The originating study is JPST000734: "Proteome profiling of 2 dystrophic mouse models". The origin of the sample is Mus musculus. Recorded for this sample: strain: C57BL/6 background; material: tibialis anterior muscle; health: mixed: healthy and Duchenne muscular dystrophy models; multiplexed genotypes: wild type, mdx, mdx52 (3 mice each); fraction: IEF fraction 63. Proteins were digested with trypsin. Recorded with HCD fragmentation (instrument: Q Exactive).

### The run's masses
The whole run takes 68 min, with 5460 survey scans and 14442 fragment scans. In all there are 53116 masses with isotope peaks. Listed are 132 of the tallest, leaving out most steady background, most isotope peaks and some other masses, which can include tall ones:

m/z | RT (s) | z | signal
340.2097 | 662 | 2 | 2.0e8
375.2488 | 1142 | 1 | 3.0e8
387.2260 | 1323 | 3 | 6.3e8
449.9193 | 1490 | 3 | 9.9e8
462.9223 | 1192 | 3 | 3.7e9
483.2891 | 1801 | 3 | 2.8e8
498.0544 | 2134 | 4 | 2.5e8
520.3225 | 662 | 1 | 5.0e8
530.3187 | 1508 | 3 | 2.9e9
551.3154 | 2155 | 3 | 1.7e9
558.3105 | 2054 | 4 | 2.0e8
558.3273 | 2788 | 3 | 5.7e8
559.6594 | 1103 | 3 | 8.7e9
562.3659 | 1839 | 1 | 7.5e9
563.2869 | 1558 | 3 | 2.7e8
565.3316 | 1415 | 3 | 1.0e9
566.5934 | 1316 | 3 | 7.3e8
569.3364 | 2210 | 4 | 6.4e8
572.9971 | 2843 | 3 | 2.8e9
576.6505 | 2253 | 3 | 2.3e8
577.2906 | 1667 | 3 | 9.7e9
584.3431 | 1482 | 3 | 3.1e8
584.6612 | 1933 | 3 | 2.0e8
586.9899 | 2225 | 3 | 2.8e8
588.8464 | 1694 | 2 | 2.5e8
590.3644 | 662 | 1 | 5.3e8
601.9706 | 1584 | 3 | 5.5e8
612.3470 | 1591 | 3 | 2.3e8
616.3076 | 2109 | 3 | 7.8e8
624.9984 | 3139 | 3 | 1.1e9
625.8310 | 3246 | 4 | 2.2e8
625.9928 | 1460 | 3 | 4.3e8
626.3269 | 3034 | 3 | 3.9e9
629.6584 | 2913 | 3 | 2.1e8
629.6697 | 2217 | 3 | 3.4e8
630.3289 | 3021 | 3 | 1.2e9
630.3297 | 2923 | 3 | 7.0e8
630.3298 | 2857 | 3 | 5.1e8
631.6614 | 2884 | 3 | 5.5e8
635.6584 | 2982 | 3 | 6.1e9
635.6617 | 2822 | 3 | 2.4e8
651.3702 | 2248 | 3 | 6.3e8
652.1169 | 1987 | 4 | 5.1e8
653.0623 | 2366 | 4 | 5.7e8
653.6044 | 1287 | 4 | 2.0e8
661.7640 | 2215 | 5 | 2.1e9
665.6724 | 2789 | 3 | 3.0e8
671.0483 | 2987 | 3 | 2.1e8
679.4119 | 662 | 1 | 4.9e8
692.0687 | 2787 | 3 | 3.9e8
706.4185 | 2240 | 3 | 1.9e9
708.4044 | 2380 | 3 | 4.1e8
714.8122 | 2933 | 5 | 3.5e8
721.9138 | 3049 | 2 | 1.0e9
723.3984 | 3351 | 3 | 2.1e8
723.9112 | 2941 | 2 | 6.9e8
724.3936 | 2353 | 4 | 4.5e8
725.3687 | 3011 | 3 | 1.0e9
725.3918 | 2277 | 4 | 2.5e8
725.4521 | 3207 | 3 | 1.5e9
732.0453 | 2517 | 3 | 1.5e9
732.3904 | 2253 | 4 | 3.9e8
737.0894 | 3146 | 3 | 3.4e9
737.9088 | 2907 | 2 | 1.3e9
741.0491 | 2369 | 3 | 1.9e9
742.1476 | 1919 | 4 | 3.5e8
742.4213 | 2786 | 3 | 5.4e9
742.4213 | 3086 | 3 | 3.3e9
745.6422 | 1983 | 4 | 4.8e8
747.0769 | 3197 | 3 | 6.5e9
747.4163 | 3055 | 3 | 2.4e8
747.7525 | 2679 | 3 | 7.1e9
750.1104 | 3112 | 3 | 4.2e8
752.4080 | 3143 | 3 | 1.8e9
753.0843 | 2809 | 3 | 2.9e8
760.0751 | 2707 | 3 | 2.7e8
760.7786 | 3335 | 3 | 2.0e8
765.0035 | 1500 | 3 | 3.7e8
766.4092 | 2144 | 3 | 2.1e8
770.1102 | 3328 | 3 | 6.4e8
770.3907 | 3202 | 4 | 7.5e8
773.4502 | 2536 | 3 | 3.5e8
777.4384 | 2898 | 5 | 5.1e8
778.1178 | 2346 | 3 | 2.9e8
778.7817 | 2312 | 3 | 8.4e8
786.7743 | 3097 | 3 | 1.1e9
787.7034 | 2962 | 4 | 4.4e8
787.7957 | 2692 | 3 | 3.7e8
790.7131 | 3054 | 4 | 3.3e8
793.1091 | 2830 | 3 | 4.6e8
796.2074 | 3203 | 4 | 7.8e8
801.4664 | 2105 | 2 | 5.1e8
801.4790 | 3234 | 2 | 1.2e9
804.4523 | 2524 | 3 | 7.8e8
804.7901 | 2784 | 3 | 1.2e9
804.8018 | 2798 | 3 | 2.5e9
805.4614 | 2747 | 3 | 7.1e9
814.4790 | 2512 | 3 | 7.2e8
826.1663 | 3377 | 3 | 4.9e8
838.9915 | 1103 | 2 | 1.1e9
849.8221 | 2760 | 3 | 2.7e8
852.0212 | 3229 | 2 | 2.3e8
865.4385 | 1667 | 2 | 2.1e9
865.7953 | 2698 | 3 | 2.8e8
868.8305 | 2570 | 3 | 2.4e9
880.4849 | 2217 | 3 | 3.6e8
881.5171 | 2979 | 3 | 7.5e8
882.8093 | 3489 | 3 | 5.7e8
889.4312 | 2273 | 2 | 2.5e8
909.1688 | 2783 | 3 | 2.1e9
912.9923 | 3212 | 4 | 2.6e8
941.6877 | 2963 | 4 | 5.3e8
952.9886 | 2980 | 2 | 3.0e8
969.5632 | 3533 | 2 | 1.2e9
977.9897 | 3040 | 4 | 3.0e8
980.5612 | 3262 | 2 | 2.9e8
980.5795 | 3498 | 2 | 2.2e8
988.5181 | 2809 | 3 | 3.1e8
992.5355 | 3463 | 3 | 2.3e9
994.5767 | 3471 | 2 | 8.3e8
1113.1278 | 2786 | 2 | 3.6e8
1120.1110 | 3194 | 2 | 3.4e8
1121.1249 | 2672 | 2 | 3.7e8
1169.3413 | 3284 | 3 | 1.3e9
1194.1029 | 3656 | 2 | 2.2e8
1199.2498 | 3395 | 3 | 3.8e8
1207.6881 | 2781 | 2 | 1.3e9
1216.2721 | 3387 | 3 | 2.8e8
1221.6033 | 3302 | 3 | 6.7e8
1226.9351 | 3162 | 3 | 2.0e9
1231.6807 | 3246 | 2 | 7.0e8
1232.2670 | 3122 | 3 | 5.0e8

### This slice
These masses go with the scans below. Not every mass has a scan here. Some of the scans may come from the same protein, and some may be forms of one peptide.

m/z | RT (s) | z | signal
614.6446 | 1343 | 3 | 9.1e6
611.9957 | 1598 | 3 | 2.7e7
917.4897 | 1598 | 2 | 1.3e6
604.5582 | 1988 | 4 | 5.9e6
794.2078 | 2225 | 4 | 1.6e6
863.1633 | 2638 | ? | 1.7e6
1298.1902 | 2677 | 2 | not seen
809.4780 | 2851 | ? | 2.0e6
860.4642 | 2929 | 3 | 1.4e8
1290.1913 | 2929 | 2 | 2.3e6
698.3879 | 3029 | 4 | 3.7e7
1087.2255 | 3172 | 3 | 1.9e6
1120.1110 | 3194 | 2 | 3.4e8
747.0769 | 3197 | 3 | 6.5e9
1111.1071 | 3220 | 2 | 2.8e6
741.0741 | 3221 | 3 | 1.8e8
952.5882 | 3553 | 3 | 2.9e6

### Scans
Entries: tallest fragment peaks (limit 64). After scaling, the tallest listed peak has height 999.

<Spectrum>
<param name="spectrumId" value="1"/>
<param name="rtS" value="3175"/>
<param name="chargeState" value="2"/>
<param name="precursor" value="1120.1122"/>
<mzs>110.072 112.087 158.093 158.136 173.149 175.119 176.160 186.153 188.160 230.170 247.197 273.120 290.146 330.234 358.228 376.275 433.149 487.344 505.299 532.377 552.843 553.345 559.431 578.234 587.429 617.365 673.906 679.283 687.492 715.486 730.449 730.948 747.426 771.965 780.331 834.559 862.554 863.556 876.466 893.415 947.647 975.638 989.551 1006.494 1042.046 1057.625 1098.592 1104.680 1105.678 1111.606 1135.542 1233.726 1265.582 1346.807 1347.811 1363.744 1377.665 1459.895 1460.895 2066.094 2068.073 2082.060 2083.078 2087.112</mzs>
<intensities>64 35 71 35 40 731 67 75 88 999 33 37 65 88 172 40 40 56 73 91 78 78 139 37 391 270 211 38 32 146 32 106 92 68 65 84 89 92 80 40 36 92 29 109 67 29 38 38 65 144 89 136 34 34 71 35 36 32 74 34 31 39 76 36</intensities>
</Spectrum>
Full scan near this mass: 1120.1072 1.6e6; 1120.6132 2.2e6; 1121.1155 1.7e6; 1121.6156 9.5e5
Ions assigned: 175.119 (y1), 290.146 (y2), 578.234 (y4), 679.283 (y5), 780.331 (y6), 893.415 (y7), 1006.494 (y8), 1135.542 (y9), 1377.665 (y11), 587.429 (b1), 715.486 (b2), 862.554 (b3), 975.638 (b4), 1104.680 (b5), 1233.726 (b6), 1346.807 (b7), 673.906 (b7²⁺), 1459.895 (b8), 730.449 (b8²⁺), 158.093 (y1-NH3), 273.120 (y2-NH3), 433.149 (y3-NH3), 771.965 (b9-H2O²⁺), 559.431 (a1), 687.492 (a2), 834.559 (a3), 947.647 (a4), 1111.606 (precursor-NH3²⁺), 112.087 (imm. R-NH3), 230.170 (whole tag), 863.556 (b3+i)
Sequences that fit:
1. [+229.1629]-K[+229.1629]QFLEELLTTQC[+57.0215]DR	99%

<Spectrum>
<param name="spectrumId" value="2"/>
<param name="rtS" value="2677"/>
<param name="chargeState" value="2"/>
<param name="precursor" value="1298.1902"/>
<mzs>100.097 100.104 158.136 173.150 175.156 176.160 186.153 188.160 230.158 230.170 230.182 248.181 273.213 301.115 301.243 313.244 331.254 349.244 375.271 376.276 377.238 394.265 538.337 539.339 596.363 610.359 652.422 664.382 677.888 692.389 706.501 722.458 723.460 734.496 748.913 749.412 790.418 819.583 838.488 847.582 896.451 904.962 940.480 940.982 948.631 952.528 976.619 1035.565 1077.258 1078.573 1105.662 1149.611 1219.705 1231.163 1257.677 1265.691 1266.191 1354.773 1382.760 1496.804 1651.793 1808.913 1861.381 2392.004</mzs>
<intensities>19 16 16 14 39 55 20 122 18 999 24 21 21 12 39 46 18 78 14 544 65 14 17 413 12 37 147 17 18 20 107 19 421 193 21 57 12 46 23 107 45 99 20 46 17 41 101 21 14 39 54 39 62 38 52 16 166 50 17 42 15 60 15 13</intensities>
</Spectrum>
Ions assigned: 376.276 (y1), 539.339 (y2), 652.422 (y3), 723.460 (y4), 838.488 (y5), 952.528 (y6), 377.238 (b1), 734.496 (b2), 847.582 (b3), 976.619 (b4), 1105.662 (b5), 1219.705 (b6), 1382.760 (b7), 1496.804 (b8), 748.913 (b8²⁺), 1035.565 (y7-CH4SO), 1149.611 (y8-CH4SO), 1808.913 (b11-CH4SO), 349.244 (a1), 706.501 (a2), 819.583 (a3), 948.631 (a4), 1354.773 (a7), 1266.191 (precursor-CH4SO²⁺), 301.115 (NDA internal), 230.170 (whole tag)
Sequences that fit:
1. [+229.1629]-FK[+229.1629]LEENYNM[+15.9949]NDALYK[+229.1629]	99%

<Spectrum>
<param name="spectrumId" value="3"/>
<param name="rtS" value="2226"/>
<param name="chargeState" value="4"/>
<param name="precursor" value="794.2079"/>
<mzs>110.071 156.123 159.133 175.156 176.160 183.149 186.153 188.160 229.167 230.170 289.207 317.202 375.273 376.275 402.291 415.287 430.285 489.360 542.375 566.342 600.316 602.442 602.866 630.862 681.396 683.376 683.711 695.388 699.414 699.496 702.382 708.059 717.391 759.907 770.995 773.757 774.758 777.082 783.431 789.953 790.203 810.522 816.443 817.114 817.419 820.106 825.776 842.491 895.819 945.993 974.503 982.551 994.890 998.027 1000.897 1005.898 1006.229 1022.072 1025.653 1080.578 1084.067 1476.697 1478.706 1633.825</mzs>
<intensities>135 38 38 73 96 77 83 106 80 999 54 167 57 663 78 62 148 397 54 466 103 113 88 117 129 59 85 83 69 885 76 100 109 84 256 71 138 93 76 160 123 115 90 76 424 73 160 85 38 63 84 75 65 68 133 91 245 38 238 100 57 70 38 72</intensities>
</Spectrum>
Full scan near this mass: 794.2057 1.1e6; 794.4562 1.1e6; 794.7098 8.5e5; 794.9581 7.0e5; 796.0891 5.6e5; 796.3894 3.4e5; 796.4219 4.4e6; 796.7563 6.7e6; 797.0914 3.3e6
Ions assigned: 376.275 (y1), 489.360 (y2), 602.442 (y3), 699.496 (y4), 1025.653 (y7), 770.995 (y10²⁺), 1022.072 (y14²⁺), 317.202 (b1), 430.285 (b2), 566.342 (b6²⁺), 630.862 (b7²⁺), 695.388 (b8²⁺), 759.907 (b9²⁺), 1633.825 (b10), 817.419 (b10²⁺), 683.376 (b12³⁺), 825.776 (b16³⁺), 895.819 (b18³⁺), 810.522 (y5-NH3), 289.207 (a1), 402.291 (a2), 789.953 (precursor-NH3⁴⁺), 415.287 (GK[+229.1629] internal), 230.170 (whole tag), 683.711 (b12³⁺+i), 790.203 (precursor-NH3⁴⁺+i)
Sequences that fit:
1. [+229.1629]-SITQK[+229.1629]DEEEDGK[+229.1629]TPTQPLLK[+229.1629]	99%

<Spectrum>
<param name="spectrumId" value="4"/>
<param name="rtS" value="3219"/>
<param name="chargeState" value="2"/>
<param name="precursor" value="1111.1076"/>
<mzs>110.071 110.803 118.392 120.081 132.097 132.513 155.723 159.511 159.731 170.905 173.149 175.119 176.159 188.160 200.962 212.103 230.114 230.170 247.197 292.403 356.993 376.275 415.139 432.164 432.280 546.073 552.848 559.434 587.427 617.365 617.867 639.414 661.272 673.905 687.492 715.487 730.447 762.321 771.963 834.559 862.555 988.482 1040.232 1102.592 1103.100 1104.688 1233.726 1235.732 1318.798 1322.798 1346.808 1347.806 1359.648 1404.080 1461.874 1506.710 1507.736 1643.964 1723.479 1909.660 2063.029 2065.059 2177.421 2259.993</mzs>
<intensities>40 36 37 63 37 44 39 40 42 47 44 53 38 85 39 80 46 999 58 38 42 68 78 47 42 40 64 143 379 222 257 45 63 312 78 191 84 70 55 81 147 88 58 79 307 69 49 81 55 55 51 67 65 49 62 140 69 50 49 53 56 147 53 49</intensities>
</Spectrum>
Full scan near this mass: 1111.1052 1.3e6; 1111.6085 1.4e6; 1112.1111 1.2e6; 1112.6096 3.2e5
Compared with scan 1, the neutral mass is about 18.01 Da lighter. Recurring here: scan 1's b2, b3, b5, b6, b7, b7²⁺, b8²⁺ and y1. Shifted by that mass: scan 1's y5 to 661.272, y6 to 762.321, y8 to 988.482, y11 to 1359.648.
Ions assigned: 175.119 (y1), 432.164 (y3), 661.272 (y5), 762.321 (y6), 988.482 (y8), 1359.648 (y11), 1506.710 (y12), 587.427 (b1), 715.487 (b2), 862.555 (b3), 1104.688 (b5), 1233.726 (b6), 1346.808 (b7), 673.905 (b7²⁺), 730.447 (b8²⁺), 415.139 (y3-NH3), 771.963 (b9-H2O²⁺), 1643.964 (b10-H2O), 559.434 (a1), 687.492 (a2), 834.559 (a3), 1102.592 (precursor-NH3²⁺), 120.081 (imm. F), 230.170 (whole tag), 1347.806 (b7+i)
Sequences that fit:
1. [+229.1629]-K[+229.1629]QFLEELLTTQC[+57.0215]D[-18.0106]R	90%

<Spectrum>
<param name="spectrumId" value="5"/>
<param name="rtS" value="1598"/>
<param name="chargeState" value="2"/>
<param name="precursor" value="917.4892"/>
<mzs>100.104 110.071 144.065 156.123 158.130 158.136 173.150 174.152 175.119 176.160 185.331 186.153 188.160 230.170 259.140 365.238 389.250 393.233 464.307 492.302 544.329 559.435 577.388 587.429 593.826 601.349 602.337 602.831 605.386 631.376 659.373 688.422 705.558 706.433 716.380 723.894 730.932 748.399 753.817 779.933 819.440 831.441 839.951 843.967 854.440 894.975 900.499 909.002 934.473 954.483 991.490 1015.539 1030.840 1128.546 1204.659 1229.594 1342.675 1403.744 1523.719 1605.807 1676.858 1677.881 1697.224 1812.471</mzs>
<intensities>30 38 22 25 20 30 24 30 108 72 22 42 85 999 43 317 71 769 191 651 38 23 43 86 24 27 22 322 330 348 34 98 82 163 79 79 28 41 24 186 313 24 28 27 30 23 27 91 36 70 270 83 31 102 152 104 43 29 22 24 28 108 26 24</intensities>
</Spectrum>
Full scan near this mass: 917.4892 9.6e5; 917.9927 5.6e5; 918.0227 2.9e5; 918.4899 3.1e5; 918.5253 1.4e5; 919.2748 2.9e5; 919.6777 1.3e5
Ions assigned: 748.399 (y4), 819.440 (y5), 934.473 (y6), 991.490 (y7), 1128.546 (y8), 1229.594 (y9), 1342.675 (y10), 393.233 (b1), 492.302 (b2), 605.386 (b3), 706.433 (b4), 1015.539 (b7), 779.933 (b10²⁺), 843.967 (b11²⁺), 688.422 (b4-H2O), 365.238 (a1), 464.307 (a2), 577.388 (a3), 544.329 (DAK[+229.1629] internal), 601.349 (K[+229.1629]DQ internal), 110.071 (imm. H), 230.170 (whole tag)
Sequences that fit:
1. [+229.1629]-YVITHGDAK[+229.1629]DQE	99%

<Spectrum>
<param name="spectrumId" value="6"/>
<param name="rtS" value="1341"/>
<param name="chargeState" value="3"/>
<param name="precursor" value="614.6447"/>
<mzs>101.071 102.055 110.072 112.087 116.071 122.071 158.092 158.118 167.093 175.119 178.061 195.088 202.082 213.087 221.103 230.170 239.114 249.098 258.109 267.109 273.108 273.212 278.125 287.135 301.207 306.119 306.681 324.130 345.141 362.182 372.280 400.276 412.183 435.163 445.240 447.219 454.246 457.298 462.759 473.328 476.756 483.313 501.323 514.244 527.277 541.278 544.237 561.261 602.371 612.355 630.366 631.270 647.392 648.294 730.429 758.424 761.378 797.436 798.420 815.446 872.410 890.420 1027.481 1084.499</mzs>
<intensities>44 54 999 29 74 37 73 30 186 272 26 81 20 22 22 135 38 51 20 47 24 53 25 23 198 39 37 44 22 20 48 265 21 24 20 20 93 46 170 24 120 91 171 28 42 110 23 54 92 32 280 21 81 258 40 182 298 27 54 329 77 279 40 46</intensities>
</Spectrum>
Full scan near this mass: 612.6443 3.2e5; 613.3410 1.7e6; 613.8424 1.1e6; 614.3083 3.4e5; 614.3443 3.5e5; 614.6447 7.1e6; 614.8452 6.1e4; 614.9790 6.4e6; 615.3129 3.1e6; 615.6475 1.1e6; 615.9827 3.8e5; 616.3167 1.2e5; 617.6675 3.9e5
Ions assigned: 175.119 (y1), 447.219 (y3), 561.261 (y4), 648.294 (y5), 761.378 (y6), 890.420 (y7), 1027.481 (y8), 514.244 (y8²⁺), 1084.499 (y9), 301.207 (b1), 400.276 (b2), 501.323 (b3), 630.366 (b4), 758.424 (b5), 815.446 (b6), 476.756 (b7²⁺), 541.278 (b8²⁺), 158.092 (y1-NH3), 287.135 (y2-NH3), 544.237 (y4-NH3), 631.270 (y5-NH3), 872.410 (y7-H2O), 483.313 (b3-H2O), 612.355 (b4-H2O), 797.436 (b6-H2O), 798.420 (b6-NH3), 273.212 (a1), 372.280 (a2), 473.328 (a3), 602.371 (a4), 730.429 (a5), 167.093 (GH-CO internal), 195.088 (GH internal), 202.082 (SN internal), 239.114 (HE-CO internal), 249.098 (HE-H2O internal), 258.109 (EQ internal), 267.109 (HE internal), 273.108 (E[+14.0157]E internal), 306.119 (GHE-H2O internal), 324.130 (GHE internal), 345.141 (SNE[+14.0157] internal), 101.071 (imm. Q), 102.055 (imm. E), 110.072 (imm. H), 112.087 (imm. R-NH3), 230.170 (whole tag)
Sequences that fit:
1. [+229.1629]-AVTEQGHELSNE[+14.0157]ER	75%
2. [+229.1629]-AVTEQGHELSNEE[+14.0157]R	10%
The peaks do not settle the modification site.

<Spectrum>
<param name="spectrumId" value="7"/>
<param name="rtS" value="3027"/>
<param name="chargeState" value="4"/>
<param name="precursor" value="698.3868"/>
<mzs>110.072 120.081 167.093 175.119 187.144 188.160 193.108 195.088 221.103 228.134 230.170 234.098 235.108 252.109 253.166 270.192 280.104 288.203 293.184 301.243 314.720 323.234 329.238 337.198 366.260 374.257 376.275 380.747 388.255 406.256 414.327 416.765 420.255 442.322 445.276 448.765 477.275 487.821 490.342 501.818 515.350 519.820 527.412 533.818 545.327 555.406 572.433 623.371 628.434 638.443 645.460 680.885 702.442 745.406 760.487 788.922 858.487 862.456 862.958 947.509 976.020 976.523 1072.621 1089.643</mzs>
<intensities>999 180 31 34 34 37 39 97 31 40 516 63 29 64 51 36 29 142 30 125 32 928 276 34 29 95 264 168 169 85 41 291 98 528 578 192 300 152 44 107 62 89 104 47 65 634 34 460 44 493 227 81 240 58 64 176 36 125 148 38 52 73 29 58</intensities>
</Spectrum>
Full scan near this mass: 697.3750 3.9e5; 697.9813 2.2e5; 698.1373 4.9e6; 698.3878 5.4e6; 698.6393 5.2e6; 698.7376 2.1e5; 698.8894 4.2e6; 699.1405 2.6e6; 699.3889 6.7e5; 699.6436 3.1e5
Ions assigned: 376.275 (y1), 645.460 (y3), 323.234 (y3²⁺), 760.487 (y4), 380.747 (y4²⁺), 1089.643 (y7), 545.327 (y7²⁺), 623.371 (y9²⁺), 680.885 (y10²⁺), 745.406 (y11²⁺), 788.922 (y12²⁺), 862.456 (y13²⁺), 947.509 (y15²⁺), 976.020 (y16²⁺), 329.238 (b1), 442.322 (b2), 555.406 (b3), 702.442 (b4), 420.255 (b5²⁺), 448.765 (b6²⁺), 477.275 (b7²⁺), 533.818 (b8²⁺), 515.350 (y2-NH3), 628.434 (y3-NH3), 314.720 (y3-NH3²⁺), 858.487 (y5-NH3), 1072.621 (y7-NH3), 638.443 (b4-CH4SO), 301.243 (a1), 414.327 (a2), 527.412 (a3), 167.093 (HG-CO internal), 195.088 (HG internal), 228.134 (GGL internal), 235.108 (FS internal), 252.109 (HGG internal), 270.192 (IR internal), 110.072 (imm. H), 120.081 (imm. F), 230.170 (whole tag), 862.958 (y13²⁺+i), 976.523 (y16²⁺+i)
Sequences that fit:
1. [+229.1629]-VLIM[+15.9949]HGGLFSEDGVTLDDIRK[+229.1629] with an M+1 precursor	99%

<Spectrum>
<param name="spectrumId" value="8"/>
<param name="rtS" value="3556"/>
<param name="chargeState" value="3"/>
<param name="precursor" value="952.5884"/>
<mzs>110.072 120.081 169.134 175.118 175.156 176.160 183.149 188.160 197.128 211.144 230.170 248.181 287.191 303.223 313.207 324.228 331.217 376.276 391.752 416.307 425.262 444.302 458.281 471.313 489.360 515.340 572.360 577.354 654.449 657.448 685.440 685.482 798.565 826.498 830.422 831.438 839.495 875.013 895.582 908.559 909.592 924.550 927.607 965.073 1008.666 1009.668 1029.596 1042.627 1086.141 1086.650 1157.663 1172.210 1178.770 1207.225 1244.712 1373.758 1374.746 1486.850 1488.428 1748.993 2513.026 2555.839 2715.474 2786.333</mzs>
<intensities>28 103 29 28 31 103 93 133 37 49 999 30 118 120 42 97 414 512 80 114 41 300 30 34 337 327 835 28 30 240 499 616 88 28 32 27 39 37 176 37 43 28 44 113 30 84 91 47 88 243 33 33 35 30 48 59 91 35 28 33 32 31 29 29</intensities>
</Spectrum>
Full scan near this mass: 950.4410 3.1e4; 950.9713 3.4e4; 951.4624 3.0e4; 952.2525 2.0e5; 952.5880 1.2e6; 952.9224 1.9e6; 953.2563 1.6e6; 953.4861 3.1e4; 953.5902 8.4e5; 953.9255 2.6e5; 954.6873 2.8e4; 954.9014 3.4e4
Ions assigned: 376.276 (y1), 489.360 (y2), 685.482 (y4), 798.565 (y5), 927.607 (y6), 1042.627 (y7), 1157.663 (y8), 839.495 (y10²⁺), 875.013 (y11²⁺), 924.550 (y12²⁺), 331.217 (b1), 444.302 (b2), 515.340 (b3), 572.360 (b4), 685.440 (b5), 895.582 (b7), 1008.666 (b8), 1178.770 (b10), 965.073 (b14²⁺), 1029.596 (b15²⁺), 1086.141 (b16²⁺), 909.592 (y6-H2O), 303.223 (a1), 416.307 (a2), 657.448 (a5), 169.134 (PV-CO internal), 183.149 (LP-CO internal), 197.128 (PV internal), 211.144 (LP internal), 324.228 (LPL internal), 230.170 (whole tag)
Sequences that fit:
1. [+229.1629]-TLAGLPLLVAYK[+229.1629]DDEIPVLK[+229.1629]	99%

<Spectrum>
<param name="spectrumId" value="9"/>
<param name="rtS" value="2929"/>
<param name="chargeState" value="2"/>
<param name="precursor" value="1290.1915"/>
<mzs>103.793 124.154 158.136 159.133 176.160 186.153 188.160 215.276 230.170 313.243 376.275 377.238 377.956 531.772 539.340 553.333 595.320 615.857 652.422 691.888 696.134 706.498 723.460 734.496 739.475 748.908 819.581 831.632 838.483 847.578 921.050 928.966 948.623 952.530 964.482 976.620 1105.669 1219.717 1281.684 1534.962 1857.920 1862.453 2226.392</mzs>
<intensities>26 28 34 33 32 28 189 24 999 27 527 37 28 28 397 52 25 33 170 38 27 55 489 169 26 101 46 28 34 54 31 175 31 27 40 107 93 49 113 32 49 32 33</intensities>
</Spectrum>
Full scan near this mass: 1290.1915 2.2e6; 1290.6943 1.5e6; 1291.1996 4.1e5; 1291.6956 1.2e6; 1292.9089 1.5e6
Relative to scan 2, the neutral mass is about 16.00 Da lighter. The peaks in common include that scan's b6, b8²⁺, y1, y2, y3, y4, y5 and y6.
Ions assigned: 376.275 (y1), 539.340 (y2), 652.422 (y3), 723.460 (y4), 838.483 (y5), 952.530 (y6), 377.238 (b1), 734.496 (b2), 847.578 (b3), 976.620 (b4), 1105.669 (b5), 1219.717 (b6), 691.888 (b7²⁺), 748.908 (b8²⁺), 928.966 (b11²⁺), 964.482 (b12²⁺), 706.498 (a2), 819.581 (a3), 948.623 (a4), 1281.684 (precursor-NH3²⁺), 230.170 (whole tag)
Sequences that fit:
1. [+229.1629]-FK[+229.1629]LEENYNMNDALYK[+229.1629]	99%

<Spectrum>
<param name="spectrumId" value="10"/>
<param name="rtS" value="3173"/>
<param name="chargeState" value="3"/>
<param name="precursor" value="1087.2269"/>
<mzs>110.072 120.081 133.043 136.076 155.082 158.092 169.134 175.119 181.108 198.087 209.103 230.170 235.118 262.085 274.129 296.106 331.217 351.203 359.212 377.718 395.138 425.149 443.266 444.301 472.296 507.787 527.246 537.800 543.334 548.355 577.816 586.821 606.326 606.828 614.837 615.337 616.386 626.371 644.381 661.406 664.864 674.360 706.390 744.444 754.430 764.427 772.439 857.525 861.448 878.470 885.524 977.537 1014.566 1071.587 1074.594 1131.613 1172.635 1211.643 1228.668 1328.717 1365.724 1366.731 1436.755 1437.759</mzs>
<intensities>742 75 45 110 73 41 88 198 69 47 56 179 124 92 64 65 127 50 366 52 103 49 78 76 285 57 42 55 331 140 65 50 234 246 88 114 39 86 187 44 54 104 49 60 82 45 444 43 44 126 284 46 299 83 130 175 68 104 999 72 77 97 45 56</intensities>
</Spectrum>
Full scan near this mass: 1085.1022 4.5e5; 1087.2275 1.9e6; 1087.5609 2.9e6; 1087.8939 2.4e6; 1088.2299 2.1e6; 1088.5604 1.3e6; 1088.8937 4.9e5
Ions assigned: 175.119 (y1), 548.355 (y4), 764.427 (y6), 878.470 (y7), 977.537 (y8), 1074.594 (y9), 537.800 (y9²⁺), 1131.613 (y10), 1228.668 (y11), 614.837 (y11²⁺), 1365.724 (y12), 1436.755 (y13), 359.212 (b1), 472.296 (b2), 543.334 (b3), 644.381 (b4), 772.439 (b5), 885.524 (b6), 1014.566 (b7), 1071.587 (b8), 1172.635 (b9), 1328.717 (b11), 158.092 (y1-NH3), 861.448 (y7-NH3), 606.326 (y11-NH3²⁺), 674.360 (y12-H2O²⁺), 626.371 (b4-H2O), 754.430 (b5-H2O), 1211.643 (b10-H2O), 331.217 (a1), 444.301 (a2), 616.386 (a4), 744.444 (a5), 857.525 (a6), 155.082 (PG internal), 181.108 (AH-CO internal), 209.103 (AH internal), 235.118 (HP internal), 262.085 (TC[+57.0215] internal), 351.203 (PGPV internal), 395.138 (C[+57.0215]YA internal), 425.149 (TC[+57.0215]Y internal), 527.246 (PVNSE internal), 110.072 (imm. H), 120.081 (imm. F), 133.043 (imm. C(cam)), 136.076 (imm. Y), 230.170 (whole tag), 606.828 (y11-NH3²⁺+i), 615.337 (y11²⁺+i), 1366.731 (y12+i), 1437.759 (y13+i)
Sequences that fit:
1. [+229.1629]-ELATQLEGTGVTC[+57.0215]YAAHPGPVNSELFLR	99%

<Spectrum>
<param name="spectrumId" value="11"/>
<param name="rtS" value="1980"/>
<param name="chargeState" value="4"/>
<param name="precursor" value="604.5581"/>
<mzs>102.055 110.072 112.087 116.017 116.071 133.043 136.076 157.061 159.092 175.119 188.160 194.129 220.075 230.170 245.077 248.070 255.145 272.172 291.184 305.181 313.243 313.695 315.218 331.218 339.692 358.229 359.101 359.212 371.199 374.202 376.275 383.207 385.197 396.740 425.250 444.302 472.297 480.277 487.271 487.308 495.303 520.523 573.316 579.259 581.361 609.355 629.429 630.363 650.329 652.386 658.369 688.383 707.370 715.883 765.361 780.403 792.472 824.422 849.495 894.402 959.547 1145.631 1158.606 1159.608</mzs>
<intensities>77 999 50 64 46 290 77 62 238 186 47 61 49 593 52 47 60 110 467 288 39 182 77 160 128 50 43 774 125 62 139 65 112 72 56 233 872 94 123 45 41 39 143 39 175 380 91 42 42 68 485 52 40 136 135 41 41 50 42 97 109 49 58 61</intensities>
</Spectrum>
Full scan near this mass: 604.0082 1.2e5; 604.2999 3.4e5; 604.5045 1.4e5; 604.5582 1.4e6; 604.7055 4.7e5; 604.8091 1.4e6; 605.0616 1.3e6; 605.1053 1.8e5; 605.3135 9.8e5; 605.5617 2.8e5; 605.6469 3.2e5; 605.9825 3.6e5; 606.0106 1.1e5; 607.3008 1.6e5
Ions assigned: 175.119 (y1), 272.172 (y2), 629.429 (y3), 315.218 (y3²⁺), 959.547 (y6), 480.277 (y6²⁺), 1145.631 (y7), 573.316 (y7²⁺), 658.369 (y9²⁺), 715.883 (y10²⁺), 780.403 (y11²⁺), 359.212 (b1), 472.297 (b2), 609.355 (b3), 305.181 (b3²⁺), 385.197 (b4²⁺), 579.259 (b8²⁺), 255.145 (y2-NH3), 707.370 (y10-NH3²⁺), 331.218 (a1), 444.302 (a2), 581.361 (a3), 220.075 (C[+57.0215]S-CO internal), 245.077 (EN[+0.9840] internal), 248.070 (C[+57.0215]S internal), 487.308 (EK[+229.1629] internal), 688.383 (SNEK[+229.1629] internal), 102.055 (imm. E), 110.072 (imm. H), 112.087 (imm. R-NH3), 133.043 (imm. C(cam)), 159.092 (imm. W), 230.170 (whole tag)
Sequences that fit:
1. [+229.1629]-EIHC[+57.0215]SEN[+0.9840]GLWSNEK[+229.1629]PR	99%

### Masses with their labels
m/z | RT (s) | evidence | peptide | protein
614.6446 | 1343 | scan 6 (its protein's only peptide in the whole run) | [+229.1629]-AVTEQGHELSNE[+14.0157]ER (site uncertain) | Ywhab (rests on one peptide)
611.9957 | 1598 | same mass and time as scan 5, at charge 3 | [+229.1629]-YVITHGDAK[+229.1629]DQE | Myl11
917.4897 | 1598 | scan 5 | [+229.1629]-YVITHGDAK[+229.1629]DQE | Myl11
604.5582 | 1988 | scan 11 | [+229.1629]-EIHC[+57.0215]SEN[+0.9840]GLWSNEK[+229.1629]PR | Cfh
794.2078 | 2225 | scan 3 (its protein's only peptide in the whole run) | [+229.1629]-SITQK[+229.1629]DEEEDGK[+229.1629]TPTQPLLK[+229.1629] | Slc12a2 (rests on one peptide)
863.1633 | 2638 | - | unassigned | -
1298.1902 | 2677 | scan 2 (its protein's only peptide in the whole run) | [+229.1629]-FK[+229.1629]LEENYNM[+15.9949]NDALYK[+229.1629] | Serpinb6 (rests on one peptide)
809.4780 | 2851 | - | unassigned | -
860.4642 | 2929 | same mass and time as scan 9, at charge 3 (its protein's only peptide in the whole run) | [+229.1629]-FK[+229.1629]LEENYNMNDALYK[+229.1629] | Serpinb6 (rests on one peptide)
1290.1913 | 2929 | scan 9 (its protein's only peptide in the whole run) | [+229.1629]-FK[+229.1629]LEENYNMNDALYK[+229.1629] | Serpinb6 (rests on one peptide)
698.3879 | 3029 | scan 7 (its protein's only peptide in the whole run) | [+229.1629]-VLIM[+15.9949]HGGLFSEDGVTLDDIRK[+229.1629] with an M+1 precursor | Ppp5c (rests on one peptide)
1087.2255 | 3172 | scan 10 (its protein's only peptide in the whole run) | [+229.1629]-ELATQLEGTGVTC[+57.0215]YAAHPGPVNSELFLR | Dhrs13 (rests on one peptide)
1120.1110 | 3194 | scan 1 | [+229.1629]-K[+229.1629]QFLEELLTTQC[+57.0215]DR | Myl11
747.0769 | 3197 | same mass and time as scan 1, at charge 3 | [+229.1629]-K[+229.1629]QFLEELLTTQC[+57.0215]DR | Myl11
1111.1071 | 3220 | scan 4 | [+229.1629]-K[+229.1629]QFLEELLTTQC[+57.0215]D[-18.0106]R | Myl11
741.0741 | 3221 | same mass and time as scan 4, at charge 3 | [+229.1629]-K[+229.1629]QFLEELLTTQC[+57.0215]D[-18.0106]R | Myl11
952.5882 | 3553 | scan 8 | [+229.1629]-TLAGLPLLVAYK[+229.1629]DDEIPVLK[+229.1629] | Eif5b

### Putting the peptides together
- Scans 1, 4 and 5: 2 peptides of Myosin regulatory light chain 11 (Myl11, P97457). These scans cover residues 117-130 and 158-169 of its 169 residues.